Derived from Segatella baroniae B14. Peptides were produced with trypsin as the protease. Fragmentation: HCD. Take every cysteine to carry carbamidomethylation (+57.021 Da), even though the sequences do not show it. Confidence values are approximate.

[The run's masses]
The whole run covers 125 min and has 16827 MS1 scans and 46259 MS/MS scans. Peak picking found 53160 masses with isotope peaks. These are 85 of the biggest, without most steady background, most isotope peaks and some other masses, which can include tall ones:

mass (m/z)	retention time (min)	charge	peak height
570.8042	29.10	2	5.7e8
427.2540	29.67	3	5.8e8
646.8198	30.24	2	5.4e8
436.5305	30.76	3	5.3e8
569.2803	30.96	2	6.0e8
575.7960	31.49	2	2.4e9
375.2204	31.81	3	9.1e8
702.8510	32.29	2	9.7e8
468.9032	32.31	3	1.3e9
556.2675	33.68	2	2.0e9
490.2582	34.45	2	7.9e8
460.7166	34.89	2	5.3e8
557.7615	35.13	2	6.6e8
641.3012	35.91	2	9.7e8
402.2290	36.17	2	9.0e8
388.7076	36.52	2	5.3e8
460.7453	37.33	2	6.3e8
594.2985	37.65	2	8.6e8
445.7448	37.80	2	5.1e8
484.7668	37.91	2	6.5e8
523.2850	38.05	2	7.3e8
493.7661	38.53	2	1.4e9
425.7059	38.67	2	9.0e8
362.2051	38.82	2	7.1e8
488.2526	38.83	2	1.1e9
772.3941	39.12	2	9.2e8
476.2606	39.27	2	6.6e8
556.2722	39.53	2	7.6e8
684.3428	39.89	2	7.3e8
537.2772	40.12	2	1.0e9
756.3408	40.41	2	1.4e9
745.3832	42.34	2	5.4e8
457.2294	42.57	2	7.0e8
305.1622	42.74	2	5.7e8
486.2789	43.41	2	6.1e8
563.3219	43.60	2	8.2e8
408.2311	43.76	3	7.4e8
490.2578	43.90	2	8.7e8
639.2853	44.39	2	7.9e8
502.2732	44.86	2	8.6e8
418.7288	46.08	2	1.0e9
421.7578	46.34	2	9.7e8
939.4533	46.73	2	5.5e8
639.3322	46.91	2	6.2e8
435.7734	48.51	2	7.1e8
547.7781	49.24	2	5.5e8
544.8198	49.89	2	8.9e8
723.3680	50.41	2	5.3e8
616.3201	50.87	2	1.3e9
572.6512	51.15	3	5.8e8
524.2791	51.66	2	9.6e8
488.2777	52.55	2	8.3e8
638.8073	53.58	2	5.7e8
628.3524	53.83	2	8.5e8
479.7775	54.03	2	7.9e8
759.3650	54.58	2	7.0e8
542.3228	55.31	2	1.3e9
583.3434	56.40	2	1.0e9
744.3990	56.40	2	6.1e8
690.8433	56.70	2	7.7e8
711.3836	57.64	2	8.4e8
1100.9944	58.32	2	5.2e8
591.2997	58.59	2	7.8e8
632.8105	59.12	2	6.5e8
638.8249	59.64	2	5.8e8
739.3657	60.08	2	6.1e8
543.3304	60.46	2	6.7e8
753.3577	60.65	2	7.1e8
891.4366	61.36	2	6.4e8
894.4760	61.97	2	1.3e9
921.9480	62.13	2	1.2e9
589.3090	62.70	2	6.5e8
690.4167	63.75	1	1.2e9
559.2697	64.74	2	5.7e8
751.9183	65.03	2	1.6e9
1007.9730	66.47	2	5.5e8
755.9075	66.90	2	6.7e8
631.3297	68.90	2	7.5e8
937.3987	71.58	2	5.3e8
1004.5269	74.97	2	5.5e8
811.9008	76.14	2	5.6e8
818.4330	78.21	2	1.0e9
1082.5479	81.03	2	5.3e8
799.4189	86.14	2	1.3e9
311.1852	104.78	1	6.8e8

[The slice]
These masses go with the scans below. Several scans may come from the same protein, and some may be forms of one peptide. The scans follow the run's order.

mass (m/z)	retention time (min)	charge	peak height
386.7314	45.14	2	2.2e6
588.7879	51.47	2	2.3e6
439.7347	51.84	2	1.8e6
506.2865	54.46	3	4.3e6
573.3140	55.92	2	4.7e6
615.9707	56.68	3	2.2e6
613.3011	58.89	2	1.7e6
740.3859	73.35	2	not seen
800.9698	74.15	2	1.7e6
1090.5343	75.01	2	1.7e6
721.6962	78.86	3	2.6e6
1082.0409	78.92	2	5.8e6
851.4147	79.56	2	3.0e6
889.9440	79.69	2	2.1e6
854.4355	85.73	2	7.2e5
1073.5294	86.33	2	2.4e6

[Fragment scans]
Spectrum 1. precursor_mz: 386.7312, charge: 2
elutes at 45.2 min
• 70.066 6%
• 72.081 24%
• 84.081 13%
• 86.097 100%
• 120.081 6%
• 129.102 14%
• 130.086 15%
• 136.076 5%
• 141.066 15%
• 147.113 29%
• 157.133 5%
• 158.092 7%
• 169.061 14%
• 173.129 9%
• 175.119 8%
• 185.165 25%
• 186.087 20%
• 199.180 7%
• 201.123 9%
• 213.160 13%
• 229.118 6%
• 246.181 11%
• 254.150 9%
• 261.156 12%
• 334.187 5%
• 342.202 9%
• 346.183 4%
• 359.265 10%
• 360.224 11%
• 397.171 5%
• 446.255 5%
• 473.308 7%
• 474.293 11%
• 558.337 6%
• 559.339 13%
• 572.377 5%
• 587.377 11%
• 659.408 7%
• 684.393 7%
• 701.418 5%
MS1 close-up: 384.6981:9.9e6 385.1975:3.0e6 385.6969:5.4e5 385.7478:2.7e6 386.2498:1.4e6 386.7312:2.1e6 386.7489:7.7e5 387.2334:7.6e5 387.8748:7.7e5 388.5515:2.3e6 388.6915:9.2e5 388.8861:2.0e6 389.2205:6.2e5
First choice: ANLDLVK
Conf.: 0.99
Protein: L-ribulose-5-phosphate 4-epimerase (PBR_2550, D8DYQ5, Segatella baroniae)
Explained peaks: immonium L/I (86.097), y1 (147.113), int. LV-CO (185.165), immonium V (72.081), b2 (186.087), y1-NH3 (130.086), y1-H2O (129.102), b2-NH3 (169.061), immonium K-NH3 (84.081), int. LV (213.160), y2 (246.181), y4 (474.293), y5 (587.377), y3 (359.265), int. LD-CO (201.123), int. LDL (342.202), y6-NH3 (684.393), a2 (158.092), int. LD (229.118), b4-NH3 (397.171), y6 (701.418)

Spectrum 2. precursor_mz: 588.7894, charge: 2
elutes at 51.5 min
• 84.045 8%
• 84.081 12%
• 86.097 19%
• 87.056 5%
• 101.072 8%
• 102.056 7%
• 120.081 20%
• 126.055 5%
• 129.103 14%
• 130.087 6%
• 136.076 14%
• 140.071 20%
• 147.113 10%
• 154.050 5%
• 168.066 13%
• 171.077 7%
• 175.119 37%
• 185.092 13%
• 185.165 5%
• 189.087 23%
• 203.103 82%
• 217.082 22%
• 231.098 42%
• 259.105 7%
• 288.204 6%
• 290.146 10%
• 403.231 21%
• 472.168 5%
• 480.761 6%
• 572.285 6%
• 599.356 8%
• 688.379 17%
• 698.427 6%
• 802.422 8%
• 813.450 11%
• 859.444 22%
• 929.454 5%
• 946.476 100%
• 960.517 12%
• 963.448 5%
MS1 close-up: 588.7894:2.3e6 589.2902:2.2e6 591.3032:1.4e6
First choice: TESGNVWLDR
Conf.: 0.90
Protein: Tyrosine--tRNA ligase (tyrS, D8DT32, Segatella baroniae)
Explained peaks: y8 (946.476), a2 (203.103), b2 (231.098), y1 (175.119), int. ES-CO (189.087), int. ES (217.082), y7 (859.444), y3 (403.231), immonium L/I (86.097), y5 (688.379), y2 (290.146), immonium E-H2O (84.045), y6 (802.422), int. SGN (259.105), immonium E (102.056), y4-NH3 (572.285), immonium N (87.056), y8-NH3 (929.454), b5-NH3 (472.168)

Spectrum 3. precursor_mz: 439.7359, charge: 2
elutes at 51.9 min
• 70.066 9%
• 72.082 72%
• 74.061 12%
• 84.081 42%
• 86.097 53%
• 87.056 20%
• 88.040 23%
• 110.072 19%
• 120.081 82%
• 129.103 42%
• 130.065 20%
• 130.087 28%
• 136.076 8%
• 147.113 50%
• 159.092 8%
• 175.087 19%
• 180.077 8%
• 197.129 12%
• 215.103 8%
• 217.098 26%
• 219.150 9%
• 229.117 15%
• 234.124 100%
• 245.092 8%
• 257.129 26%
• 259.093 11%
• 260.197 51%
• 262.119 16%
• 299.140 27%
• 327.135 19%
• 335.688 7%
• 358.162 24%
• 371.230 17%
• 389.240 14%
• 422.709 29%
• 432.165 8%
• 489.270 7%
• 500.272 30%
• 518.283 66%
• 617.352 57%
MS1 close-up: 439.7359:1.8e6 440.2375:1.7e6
First choice: NFVEELK
Conf.: 0.99
Protein: Tyrosine--tRNA ligase (tyrS, D8DT32, Segatella baroniae)
Explained peaks: a2 (234.124), immonium F (120.081), immonium V (72.082), y4 (518.283), y5 (617.352), immonium L/I (86.097), y2 (260.197), y1 (147.113), y1-H2O (129.103), immonium K-NH3 (84.081), y4-H2O (500.272), y1-NH3 (130.087), int. VEE (358.162), a1 (87.056), y3-H2O (371.230), b2 (262.119), int. VE (229.117), y3 (389.240), int. EE (259.093), b2-NH3 (245.092)

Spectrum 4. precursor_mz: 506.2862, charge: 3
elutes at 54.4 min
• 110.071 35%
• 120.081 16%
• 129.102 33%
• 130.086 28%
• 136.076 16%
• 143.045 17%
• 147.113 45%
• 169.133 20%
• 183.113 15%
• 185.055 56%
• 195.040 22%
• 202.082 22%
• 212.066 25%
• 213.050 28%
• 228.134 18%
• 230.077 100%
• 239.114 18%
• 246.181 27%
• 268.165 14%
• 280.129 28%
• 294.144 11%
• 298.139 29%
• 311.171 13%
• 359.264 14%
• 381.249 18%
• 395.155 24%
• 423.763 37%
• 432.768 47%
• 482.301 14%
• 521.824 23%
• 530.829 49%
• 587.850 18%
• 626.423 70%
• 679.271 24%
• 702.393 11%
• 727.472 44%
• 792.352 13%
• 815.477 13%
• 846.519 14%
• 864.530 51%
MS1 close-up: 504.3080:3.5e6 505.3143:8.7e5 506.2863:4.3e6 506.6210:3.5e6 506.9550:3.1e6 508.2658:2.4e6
First choice: DNINPVHTPAVLVK
Conf.: 0.99
Protein: L-ribulose-5-phosphate 4-epimerase (PBR_2550, D8DYQ5, Segatella baroniae)
Explained peaks: b2 (230.077), y6 (626.423), y8 (864.530), y10^2 (530.829), y8^2 (432.768), y1 (147.113), y7 (727.472), y8-H2O^2 (423.763), immonium H (110.071), y1-H2O (129.102), b2-NH3 (213.050), y1-NH3 (130.086), y2 (246.181), b2-H2O (212.066), y10-H2O^2 (521.824), a2 (202.082), int. HT (239.114), int. PAVL (381.249), int. NI (228.134), y11^2 (587.850), y8-H2O (846.519), int. PAV (268.165), y3 (359.264), y9^2 (482.301), int. NPV (311.171)

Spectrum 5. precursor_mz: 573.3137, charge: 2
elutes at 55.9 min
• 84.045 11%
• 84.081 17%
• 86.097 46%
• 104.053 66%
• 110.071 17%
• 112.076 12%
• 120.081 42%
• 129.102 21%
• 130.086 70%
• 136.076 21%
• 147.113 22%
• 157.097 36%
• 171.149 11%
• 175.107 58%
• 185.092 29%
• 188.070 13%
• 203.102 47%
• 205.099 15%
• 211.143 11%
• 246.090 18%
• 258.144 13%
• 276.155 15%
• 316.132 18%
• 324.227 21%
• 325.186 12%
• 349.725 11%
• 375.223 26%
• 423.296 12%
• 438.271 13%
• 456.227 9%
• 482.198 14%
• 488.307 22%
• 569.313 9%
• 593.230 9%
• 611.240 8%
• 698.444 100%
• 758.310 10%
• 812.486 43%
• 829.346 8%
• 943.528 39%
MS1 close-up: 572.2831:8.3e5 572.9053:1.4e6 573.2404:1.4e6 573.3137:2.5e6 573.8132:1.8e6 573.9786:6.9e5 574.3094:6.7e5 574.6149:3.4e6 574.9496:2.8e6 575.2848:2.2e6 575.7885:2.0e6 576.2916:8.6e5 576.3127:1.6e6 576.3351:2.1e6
First choice: TTMNPLLVEK
Conf.: 0.99
Protein: L-ribulose-5-phosphate 4-epimerase (PBR_2550, D8DYQ5, Segatella baroniae)
Explained peaks: y6 (698.444), y1-NH3 (130.086), immonium M (104.053), a2 (175.107), b2 (203.102), immonium L/I (86.097), y7 (812.486), y8 (943.528), b2-H2O (185.092), y3 (375.223), y4 (488.307), y1 (147.113), y1-H2O (129.102), int. PLL (324.227), int. MN (246.090), b3-H2O (316.132), immonium K-NH3 (84.081), y2 (276.155), int. NPLL (438.271), y2-H2O (258.144), int. NPL (325.186), int. PLLV (423.296), int. PL (211.143), y6^2 (349.725), immonium E-H2O (84.045), int. MNPL (456.227)

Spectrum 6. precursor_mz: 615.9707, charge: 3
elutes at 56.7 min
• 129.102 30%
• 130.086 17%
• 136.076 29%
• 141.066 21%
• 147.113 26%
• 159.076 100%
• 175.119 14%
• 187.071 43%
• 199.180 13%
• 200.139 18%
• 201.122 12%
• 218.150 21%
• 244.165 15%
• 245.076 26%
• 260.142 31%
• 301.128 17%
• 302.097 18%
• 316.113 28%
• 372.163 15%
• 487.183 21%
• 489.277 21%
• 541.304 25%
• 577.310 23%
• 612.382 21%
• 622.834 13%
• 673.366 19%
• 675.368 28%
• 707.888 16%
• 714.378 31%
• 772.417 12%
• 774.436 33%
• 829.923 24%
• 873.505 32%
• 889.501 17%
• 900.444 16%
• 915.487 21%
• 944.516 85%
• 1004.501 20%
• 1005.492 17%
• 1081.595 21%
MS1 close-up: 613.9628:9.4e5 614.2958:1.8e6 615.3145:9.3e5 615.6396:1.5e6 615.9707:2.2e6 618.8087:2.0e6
First choice: DADEAVYHAVVTEQVAK via the M+1 peak
Conf.: 0.99
Protein: L-ribulose-5-phosphate 4-epimerase (PBR_2550, D8DYQ5, Segatella baroniae)
Explained peaks: a2 (159.076), b2 (187.071), y7 (774.436), y8 (873.505), y1-H2O (129.102), immonium Y (136.076), int. ADE (316.113), y6 (675.368), y1 (147.113), int. DE (245.076), y10^2 (541.304), y15^2 (829.923), y10 (1081.595), y2 (218.150), b3 (302.097), y2-H2O (200.139), y1-NH3 (130.086), int. YH (301.128), y13^2 (707.888), y11^2 (622.834), y2-NH3 (201.122)

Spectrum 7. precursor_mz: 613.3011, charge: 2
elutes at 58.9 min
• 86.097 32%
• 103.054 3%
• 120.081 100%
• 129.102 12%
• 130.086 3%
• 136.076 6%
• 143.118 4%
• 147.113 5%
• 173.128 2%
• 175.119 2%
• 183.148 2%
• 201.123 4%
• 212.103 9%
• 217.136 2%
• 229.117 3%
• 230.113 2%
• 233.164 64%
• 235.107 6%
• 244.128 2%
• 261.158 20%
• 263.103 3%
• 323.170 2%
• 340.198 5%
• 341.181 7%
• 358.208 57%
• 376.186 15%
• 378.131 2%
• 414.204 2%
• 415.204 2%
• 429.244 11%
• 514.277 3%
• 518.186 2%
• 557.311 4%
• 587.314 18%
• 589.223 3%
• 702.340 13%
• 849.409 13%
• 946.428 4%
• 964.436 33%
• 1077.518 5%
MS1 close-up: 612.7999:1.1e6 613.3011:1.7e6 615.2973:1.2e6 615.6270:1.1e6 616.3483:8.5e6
First choice: FLDFDGTAPNK via the M+1 peak
Conf.: 0.99
Protein: Tyrosine--tRNA ligase (tyrS, D8DT32, Segatella baroniae)
Explained peaks: immonium F (120.081), a2 (233.164), y3 (358.208), b9 (964.436), immonium L/I (86.097), b2 (261.158), y6 (587.314), b3 (376.186), y7 (702.340), y8 (849.409), y1-H2O (129.102), y4 (429.244), int. PN (212.103), y3-NH3 (341.181), int. DF-CO (235.107), y1 (147.113), y10 (1077.518), y3-H2O (340.198), int. LD-CO (201.123), b9-H2O (946.428), int. DF (263.103), int. LD (229.117), y1-NH3 (130.086), int. GTA (230.113), int. DFD (378.131), y2-NH3 (244.128)

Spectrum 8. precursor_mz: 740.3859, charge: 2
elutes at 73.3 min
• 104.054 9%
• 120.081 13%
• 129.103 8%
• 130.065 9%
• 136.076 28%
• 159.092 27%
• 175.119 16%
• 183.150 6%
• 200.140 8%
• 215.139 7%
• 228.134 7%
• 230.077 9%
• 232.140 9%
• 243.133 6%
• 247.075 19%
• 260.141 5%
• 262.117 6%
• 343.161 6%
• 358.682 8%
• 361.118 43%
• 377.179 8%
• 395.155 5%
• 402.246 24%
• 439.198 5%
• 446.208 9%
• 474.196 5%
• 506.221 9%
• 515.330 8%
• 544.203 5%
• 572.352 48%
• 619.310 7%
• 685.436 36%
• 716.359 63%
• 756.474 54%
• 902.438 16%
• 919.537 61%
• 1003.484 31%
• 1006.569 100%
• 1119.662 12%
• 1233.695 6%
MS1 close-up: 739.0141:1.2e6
First choice: MDNLSYALGIGIGR
Conf.: 0.99
Protein: Peptidyl-prolyl cis-trans isomerase (fklB, D8DZT3, Segatella baroniae)
Explained peaks: y10 (1006.569), y9 (919.537), y8 (756.474), y6 (572.352), b3 (361.118), y7 (685.436), immonium Y (136.076), y4 (402.246), b2 (247.075), y1 (175.119), y11 (1119.662), immonium M (104.054), int. DN (230.077), y2 (232.140), int. NL-CO (200.140), y5 (515.330), int. NL (228.134), y12 (1233.695), int. DNL (343.161), b5-NH3 (544.203)

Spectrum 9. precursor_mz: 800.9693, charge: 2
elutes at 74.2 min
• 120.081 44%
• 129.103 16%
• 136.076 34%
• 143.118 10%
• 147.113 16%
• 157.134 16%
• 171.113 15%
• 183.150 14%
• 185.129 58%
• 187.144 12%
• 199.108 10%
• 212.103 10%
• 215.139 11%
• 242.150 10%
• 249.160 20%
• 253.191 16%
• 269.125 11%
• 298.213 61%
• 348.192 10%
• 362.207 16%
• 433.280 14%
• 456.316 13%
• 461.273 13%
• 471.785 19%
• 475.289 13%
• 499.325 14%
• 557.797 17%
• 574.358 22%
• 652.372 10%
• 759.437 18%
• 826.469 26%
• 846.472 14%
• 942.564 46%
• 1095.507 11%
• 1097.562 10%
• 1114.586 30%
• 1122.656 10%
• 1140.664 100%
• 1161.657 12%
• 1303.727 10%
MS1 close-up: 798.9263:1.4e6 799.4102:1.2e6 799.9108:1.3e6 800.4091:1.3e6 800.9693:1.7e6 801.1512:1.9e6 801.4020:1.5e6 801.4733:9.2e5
First choice: LALYPTPATVVGTIGK
Conf.: 0.90
Protein: Putative NADPH-flavin oxidoreductase (PBR_2706, D8DX83, Segatella baroniae)
Explained peaks: y12 (1140.664), b3 (298.213), b2 (185.129), y10 (942.564), immonium Y (136.076), y6 (574.358), y10^2 (471.785), y1-H2O (129.103), y1 (147.113), a2 (157.134), a4 (433.280), b4 (461.273), y5 (475.289), int. TI-CO (187.144), int. TI (215.139), y13^2 (652.372), y12-H2O (1122.656), int. PT (199.108), y13 (1303.727), int. ALY (348.192)
Likely co-fragmented peptide: GLSGQGDGPSVASFIQTDAAINPGNSGGALVNTK, 4+, precursor 800.90. Ions: b2 (171.113), y3 (362.207), y8 (759.437), y9 (846.472), y12 (1114.586)

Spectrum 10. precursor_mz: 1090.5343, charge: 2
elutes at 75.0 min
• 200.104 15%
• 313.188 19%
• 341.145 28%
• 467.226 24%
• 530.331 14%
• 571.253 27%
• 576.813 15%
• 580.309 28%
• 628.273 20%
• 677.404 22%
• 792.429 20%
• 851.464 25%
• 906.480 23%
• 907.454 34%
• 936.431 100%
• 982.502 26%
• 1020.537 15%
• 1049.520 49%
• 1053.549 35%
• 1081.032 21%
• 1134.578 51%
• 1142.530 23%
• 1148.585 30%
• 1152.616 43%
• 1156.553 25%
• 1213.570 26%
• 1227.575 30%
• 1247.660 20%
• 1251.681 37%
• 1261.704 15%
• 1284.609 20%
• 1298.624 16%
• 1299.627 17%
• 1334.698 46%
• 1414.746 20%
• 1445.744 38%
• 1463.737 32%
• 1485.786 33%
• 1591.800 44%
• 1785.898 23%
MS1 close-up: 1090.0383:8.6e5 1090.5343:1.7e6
First choice: QLAQM[+15.9949]GAESLNIDDFAQAIK via the M+1 peak
Conf.: 0.95
Protein: Peptidyl-prolyl cis-trans isomerase (fklB, D8DZT3, Segatella baroniae)
Explained peaks: y10 (1134.578), y12 (1334.698), y15 (1591.800), y8 (907.454), y13 (1463.737), b5-NH3 (571.253), y6 (677.404), parent-H2O^2 (1081.032), y7 (792.429), b6-NH3 (628.273), y11 (1247.660), b3 (313.188), y9 (1020.537), y5 (530.331)

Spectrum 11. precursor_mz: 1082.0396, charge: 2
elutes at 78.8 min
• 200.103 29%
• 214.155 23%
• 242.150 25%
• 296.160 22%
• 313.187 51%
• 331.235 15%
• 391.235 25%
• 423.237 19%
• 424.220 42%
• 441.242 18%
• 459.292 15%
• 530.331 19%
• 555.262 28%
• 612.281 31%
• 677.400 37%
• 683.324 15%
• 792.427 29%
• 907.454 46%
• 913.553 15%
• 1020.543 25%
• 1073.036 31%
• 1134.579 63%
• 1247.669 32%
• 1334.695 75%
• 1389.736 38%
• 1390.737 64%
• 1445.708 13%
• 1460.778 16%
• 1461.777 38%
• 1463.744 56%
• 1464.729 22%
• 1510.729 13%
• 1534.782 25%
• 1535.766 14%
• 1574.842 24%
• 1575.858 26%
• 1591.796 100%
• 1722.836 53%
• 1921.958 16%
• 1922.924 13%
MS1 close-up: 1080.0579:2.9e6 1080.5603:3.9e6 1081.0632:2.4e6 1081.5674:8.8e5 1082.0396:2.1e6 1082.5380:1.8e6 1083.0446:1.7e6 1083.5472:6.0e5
First choice: QLAQMGAESLNIDDFAQAIK
Conf.: 0.99
Protein: Peptidyl-prolyl cis-trans isomerase (fklB, D8DZT3, Segatella baroniae)
Explained peaks: y15 (1591.796), y12 (1334.695), y10 (1134.579), y13 (1463.744), y16 (1722.836), b3 (313.187), y8 (907.454), b4-NH3 (424.220), y6 (677.400), y11 (1247.669), parent-H2O^2 (1073.036), b6-NH3 (612.281), int. AQ (200.103), y7 (792.427), b5-NH3 (555.262), b2 (242.150), y14 (1534.782), y9 (1020.543), a2 (214.155), b3-NH3 (296.160), b4-H2O (423.237), y5 (530.331), b4 (441.242), y18 (1921.958), b7-NH3 (683.324), y3 (331.235), y4 (459.292)

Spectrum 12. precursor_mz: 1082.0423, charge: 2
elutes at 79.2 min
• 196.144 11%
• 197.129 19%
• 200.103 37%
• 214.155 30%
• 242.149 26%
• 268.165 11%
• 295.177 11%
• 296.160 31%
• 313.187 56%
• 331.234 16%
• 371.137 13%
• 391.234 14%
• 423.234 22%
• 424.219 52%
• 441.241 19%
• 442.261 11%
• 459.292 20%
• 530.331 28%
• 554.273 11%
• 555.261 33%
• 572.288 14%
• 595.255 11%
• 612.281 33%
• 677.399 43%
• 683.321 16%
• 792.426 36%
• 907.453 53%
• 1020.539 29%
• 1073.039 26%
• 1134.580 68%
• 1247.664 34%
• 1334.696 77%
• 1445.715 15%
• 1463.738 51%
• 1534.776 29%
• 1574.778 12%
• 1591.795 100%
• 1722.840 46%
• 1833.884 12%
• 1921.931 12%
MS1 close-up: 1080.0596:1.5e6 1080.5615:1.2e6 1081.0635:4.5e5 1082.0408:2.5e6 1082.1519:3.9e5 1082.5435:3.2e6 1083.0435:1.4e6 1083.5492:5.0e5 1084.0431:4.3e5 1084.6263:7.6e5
The same precursor as scan 11 and at about the same time. Shared peaks include that scan's y10, y11, y12, y13, y14, y15, y16 and y18.
First choice: QLAQMGAESLNIDDFAQAIK
Conf.: 0.99
Protein: Peptidyl-prolyl cis-trans isomerase (fklB, D8DZT3, Segatella baroniae)
Explained peaks: y15 (1591.795), y12 (1334.696), y10 (1134.580), b3 (313.187), y8 (907.453), b4-NH3 (424.219), y13 (1463.738), y16 (1722.840), y6 (677.399), int. AQ (200.103), y7 (792.426), y11 (1247.664), b6-NH3 (612.281), b5-NH3 (555.261), b3-NH3 (296.160), a2 (214.155), y14 (1534.776), y9 (1020.539), y5 (530.331), b2 (242.149), parent-H2O^2 (1073.039), b4-H2O (423.234), y4 (459.292), b4 (441.241), b7-NH3 (683.321), y3 (331.234), y13-H2O (1445.715), b5 (572.288), y18 (1921.931), y15-NH3 (1574.778), y17-NH3 (1833.884), b5-H2O (554.273), b3-H2O (295.177)

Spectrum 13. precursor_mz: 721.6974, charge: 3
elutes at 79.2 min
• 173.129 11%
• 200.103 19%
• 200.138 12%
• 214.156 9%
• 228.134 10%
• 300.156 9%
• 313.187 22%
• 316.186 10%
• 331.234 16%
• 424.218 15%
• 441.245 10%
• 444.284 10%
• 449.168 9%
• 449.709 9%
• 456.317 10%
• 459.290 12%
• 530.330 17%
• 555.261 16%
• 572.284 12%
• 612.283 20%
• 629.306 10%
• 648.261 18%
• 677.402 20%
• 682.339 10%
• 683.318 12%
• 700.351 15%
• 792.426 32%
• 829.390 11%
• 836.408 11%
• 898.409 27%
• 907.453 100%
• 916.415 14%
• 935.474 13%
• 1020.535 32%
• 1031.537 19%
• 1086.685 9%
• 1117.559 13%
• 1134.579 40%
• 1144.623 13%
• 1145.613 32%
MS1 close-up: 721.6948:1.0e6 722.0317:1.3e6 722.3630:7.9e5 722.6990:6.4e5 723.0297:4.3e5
The same neutral mass as scan 12, at another charge and at about the same time. Recurring here: scan 12's y3, y4, y5, y6, y7, y8, y9 and y10.
First choice: QLAQMGAESLNIDDFAQAIK
Conf.: 0.99
Protein: Peptidyl-prolyl cis-trans isomerase (fklB, D8DZT3, Segatella baroniae)
Explained peaks: y8 (907.453), y10 (1134.579), y7 (792.426), y9 (1020.535), b9-H2O (898.409), b3 (313.187), y6 (677.402), b6-NH3 (612.283), int. AQ (200.103), y5 (530.330), b5-NH3 (555.261), y3 (331.234), b7 (700.351), b4-NH3 (424.218), b9 (916.415), y10-NH3 (1117.559), b7-NH3 (683.318), b5 (572.284), y4 (459.290), int. LN-CO (200.138), b8 (829.390), b6 (629.306), b4 (441.245), b7-H2O (682.339), int. LN (228.134), a2 (214.156), int. DDFA (449.168)

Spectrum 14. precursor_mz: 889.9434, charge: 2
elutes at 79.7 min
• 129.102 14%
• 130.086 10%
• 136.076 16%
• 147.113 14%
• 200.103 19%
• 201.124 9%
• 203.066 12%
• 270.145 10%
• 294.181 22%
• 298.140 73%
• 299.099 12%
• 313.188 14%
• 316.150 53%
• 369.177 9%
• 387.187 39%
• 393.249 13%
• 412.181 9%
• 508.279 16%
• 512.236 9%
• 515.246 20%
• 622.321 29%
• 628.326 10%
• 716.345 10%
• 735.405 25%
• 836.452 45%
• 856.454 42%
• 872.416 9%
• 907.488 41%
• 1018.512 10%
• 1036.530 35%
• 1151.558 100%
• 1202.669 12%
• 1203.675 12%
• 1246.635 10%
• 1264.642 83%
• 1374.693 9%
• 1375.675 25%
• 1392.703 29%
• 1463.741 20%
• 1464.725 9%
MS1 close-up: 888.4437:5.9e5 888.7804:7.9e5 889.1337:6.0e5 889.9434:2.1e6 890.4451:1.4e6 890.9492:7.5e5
First choice: DSLAQLDEATLNDVFK
Conf.: 0.99
Protein: Tyrosine--tRNA ligase (tyrS, D8DT32, Segatella baroniae)
Explained peaks: y10 (1151.558), y11 (1264.642), b3-H2O (298.140), b3 (316.150), y7 (836.452), y8 (907.488), b4 (387.187), y9 (1036.530), y12 (1392.703), y5 (622.321), y6 (735.405), y12-NH3 (1375.675), y2 (294.181), b5 (515.246), y13 (1463.741), int. AQ (200.103), y4 (508.279), int. LAQ (313.188), y1 (147.113), y1-H2O (129.102), y3 (393.249), b2 (203.066), y9-H2O (1018.512), y11-H2O (1246.635), b6 (628.326), y1-NH3 (130.086), b4-H2O (369.177), int. SL (201.124), y12-H2O (1374.693)

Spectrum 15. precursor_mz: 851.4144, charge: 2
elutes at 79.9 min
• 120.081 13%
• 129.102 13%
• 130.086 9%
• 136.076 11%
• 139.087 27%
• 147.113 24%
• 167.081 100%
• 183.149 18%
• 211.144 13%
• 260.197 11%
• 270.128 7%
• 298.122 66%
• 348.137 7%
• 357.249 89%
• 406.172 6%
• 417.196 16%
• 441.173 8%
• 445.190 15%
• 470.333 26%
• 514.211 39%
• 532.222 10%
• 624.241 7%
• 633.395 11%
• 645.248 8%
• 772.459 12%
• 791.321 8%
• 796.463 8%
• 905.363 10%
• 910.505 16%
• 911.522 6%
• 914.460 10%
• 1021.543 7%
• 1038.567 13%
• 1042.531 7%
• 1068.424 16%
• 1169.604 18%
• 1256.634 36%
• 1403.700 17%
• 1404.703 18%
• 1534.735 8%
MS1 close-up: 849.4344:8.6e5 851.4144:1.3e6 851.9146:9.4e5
First choice: unidentified

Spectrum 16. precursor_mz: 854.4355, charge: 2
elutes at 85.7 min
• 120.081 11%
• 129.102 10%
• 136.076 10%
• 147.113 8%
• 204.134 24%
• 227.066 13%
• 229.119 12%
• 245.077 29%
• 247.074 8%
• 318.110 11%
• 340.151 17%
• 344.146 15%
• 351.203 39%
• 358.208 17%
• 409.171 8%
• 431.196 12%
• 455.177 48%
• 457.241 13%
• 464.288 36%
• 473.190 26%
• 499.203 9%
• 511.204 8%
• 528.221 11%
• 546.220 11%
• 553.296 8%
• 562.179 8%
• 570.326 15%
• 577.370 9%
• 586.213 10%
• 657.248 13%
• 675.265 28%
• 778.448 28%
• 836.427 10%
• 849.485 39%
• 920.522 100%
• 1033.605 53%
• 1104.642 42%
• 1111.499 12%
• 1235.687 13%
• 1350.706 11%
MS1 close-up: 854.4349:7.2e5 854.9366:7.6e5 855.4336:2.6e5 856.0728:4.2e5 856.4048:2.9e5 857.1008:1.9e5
First choice: EDLDMAIAASNILFGK
Conf.: 0.99
Protein: Tyrosine--tRNA ligase (tyrS, D8DT32, Segatella baroniae)
Explained peaks: y9 (920.522), y10 (1033.605), b4-H2O (455.177), y11 (1104.642), y8 (849.485), y3 (351.203), y4 (464.288), b2 (245.077), y7 (778.448), b6 (675.265), b4 (473.190), y2 (204.134), b3-H2O (340.151), int. DLD (344.146), y12 (1235.687), b2-H2O (227.066), int. DL (229.119), int. LDMA (431.196), int. DMA (318.110), y13 (1350.706), immonium F (120.081), y1-H2O (129.102), b5-H2O (586.213), y5 (577.370), y1 (147.113), int. DM (247.074)

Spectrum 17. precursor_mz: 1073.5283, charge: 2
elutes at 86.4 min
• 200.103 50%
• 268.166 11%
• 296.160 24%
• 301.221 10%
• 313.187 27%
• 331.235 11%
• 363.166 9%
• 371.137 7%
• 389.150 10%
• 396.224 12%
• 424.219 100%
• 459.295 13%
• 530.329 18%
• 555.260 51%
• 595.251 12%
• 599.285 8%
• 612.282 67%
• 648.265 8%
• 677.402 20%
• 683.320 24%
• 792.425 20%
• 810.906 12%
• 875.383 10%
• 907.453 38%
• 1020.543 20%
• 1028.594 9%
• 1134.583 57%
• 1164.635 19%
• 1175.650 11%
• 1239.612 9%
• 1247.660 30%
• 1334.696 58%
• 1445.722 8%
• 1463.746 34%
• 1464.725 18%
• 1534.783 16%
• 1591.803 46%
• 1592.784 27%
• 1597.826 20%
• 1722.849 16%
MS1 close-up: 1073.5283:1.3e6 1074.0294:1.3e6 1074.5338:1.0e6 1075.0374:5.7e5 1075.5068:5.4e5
Against scan 11, this peptide measures about 17.02 Da lighter. Recurring here: that scan's y9, y10, y11, y12, y13, y14, y15 and y16. Moved by the same mass: that scan's b3 to 296.160, b4 to 424.219.
First choice: [-17.0265]-QLAQMGAESLNIDDFAQAIK
Conf.: 0.99
Protein: Peptidyl-prolyl cis-trans isomerase (fklB, D8DZT3, Segatella baroniae)
Explained peaks: b4 (424.219), b6 (612.282), y12 (1334.696), y10 (1134.583), b5 (555.260), int. AQ (200.103), y15 (1591.803), y8 (907.453), y13 (1463.746), y11 (1247.660), int. LAQ (313.187), b3 (296.160), b7 (683.320), y6 (677.402), y7 (792.425), y9 (1020.543), y5 (530.329), y14 (1534.783), y16 (1722.849), y4 (459.295), a4 (396.224), b6-NH3 (595.251), a3 (268.166), y3 (331.235), int. MGAE (389.150), b12 (1239.612), y13-H2O (1445.722)

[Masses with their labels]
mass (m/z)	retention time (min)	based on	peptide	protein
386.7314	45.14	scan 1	ANLDLVK	L-ribulose-5-phosphate 4-epimerase (D8DYQ5)
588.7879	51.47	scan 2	TESGNVWLDR	tyrS
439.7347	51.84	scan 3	NFVEELK	tyrS
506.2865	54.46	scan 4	DNINPVHTPAVLVK	L-ribulose-5-phosphate 4-epimerase (D8DYQ5)
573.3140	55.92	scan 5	TTMNPLLVEK	L-ribulose-5-phosphate 4-epimerase (D8DYQ5)
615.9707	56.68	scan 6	DADEAVYHAVVTEQVAK via the M+1 peak	L-ribulose-5-phosphate 4-epimerase (D8DYQ5)
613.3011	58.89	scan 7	FLDFDGTAPNK via the M+1 peak	tyrS
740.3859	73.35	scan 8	MDNLSYALGIGIGR	fklB
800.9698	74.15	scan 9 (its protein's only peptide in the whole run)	LALYPTPATVVGTIGK	Putative NADPH-flavin oxidoreductase (D8DX83) (rests on one peptide)
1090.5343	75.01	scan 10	QLAQM[+15.9949]GAESLNIDDFAQAIK via the M+1 peak	fklB
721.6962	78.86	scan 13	QLAQMGAESLNIDDFAQAIK	fklB
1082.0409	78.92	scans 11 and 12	QLAQMGAESLNIDDFAQAIK	fklB
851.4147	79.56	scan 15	unknown	-
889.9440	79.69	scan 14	DSLAQLDEATLNDVFK	tyrS
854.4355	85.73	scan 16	EDLDMAIAASNILFGK	tyrS
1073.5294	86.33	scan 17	[-17.0265]-QLAQMGAESLNIDDFAQAIK	fklB

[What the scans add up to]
- Scans 1, 4, 5 and 6: 4 peptides of L-ribulose-5-phosphate 4-epimerase (PBR_2550, D8DYQ5, Segatella baroniae). These scans cover residues 12-18, 155-168, 178-194 and 206-215 of its 234 residues.
- Scans 2, 3, 7, 14 and 16: 5 peptides of Tyrosine--tRNA ligase (tyrS, D8DT32, Segatella baroniae). These scans cover residues 3-9, 107-117, 239-248, 315-330 and 334-349 of its 432 residues.
- Scans 8, 10, 11, 12, 13 and 17: 2 peptides of Peptidyl-prolyl cis-trans isomerase (fklB, D8DZT3, Segatella baroniae). These scans cover residues 1-34 of its 201 residues.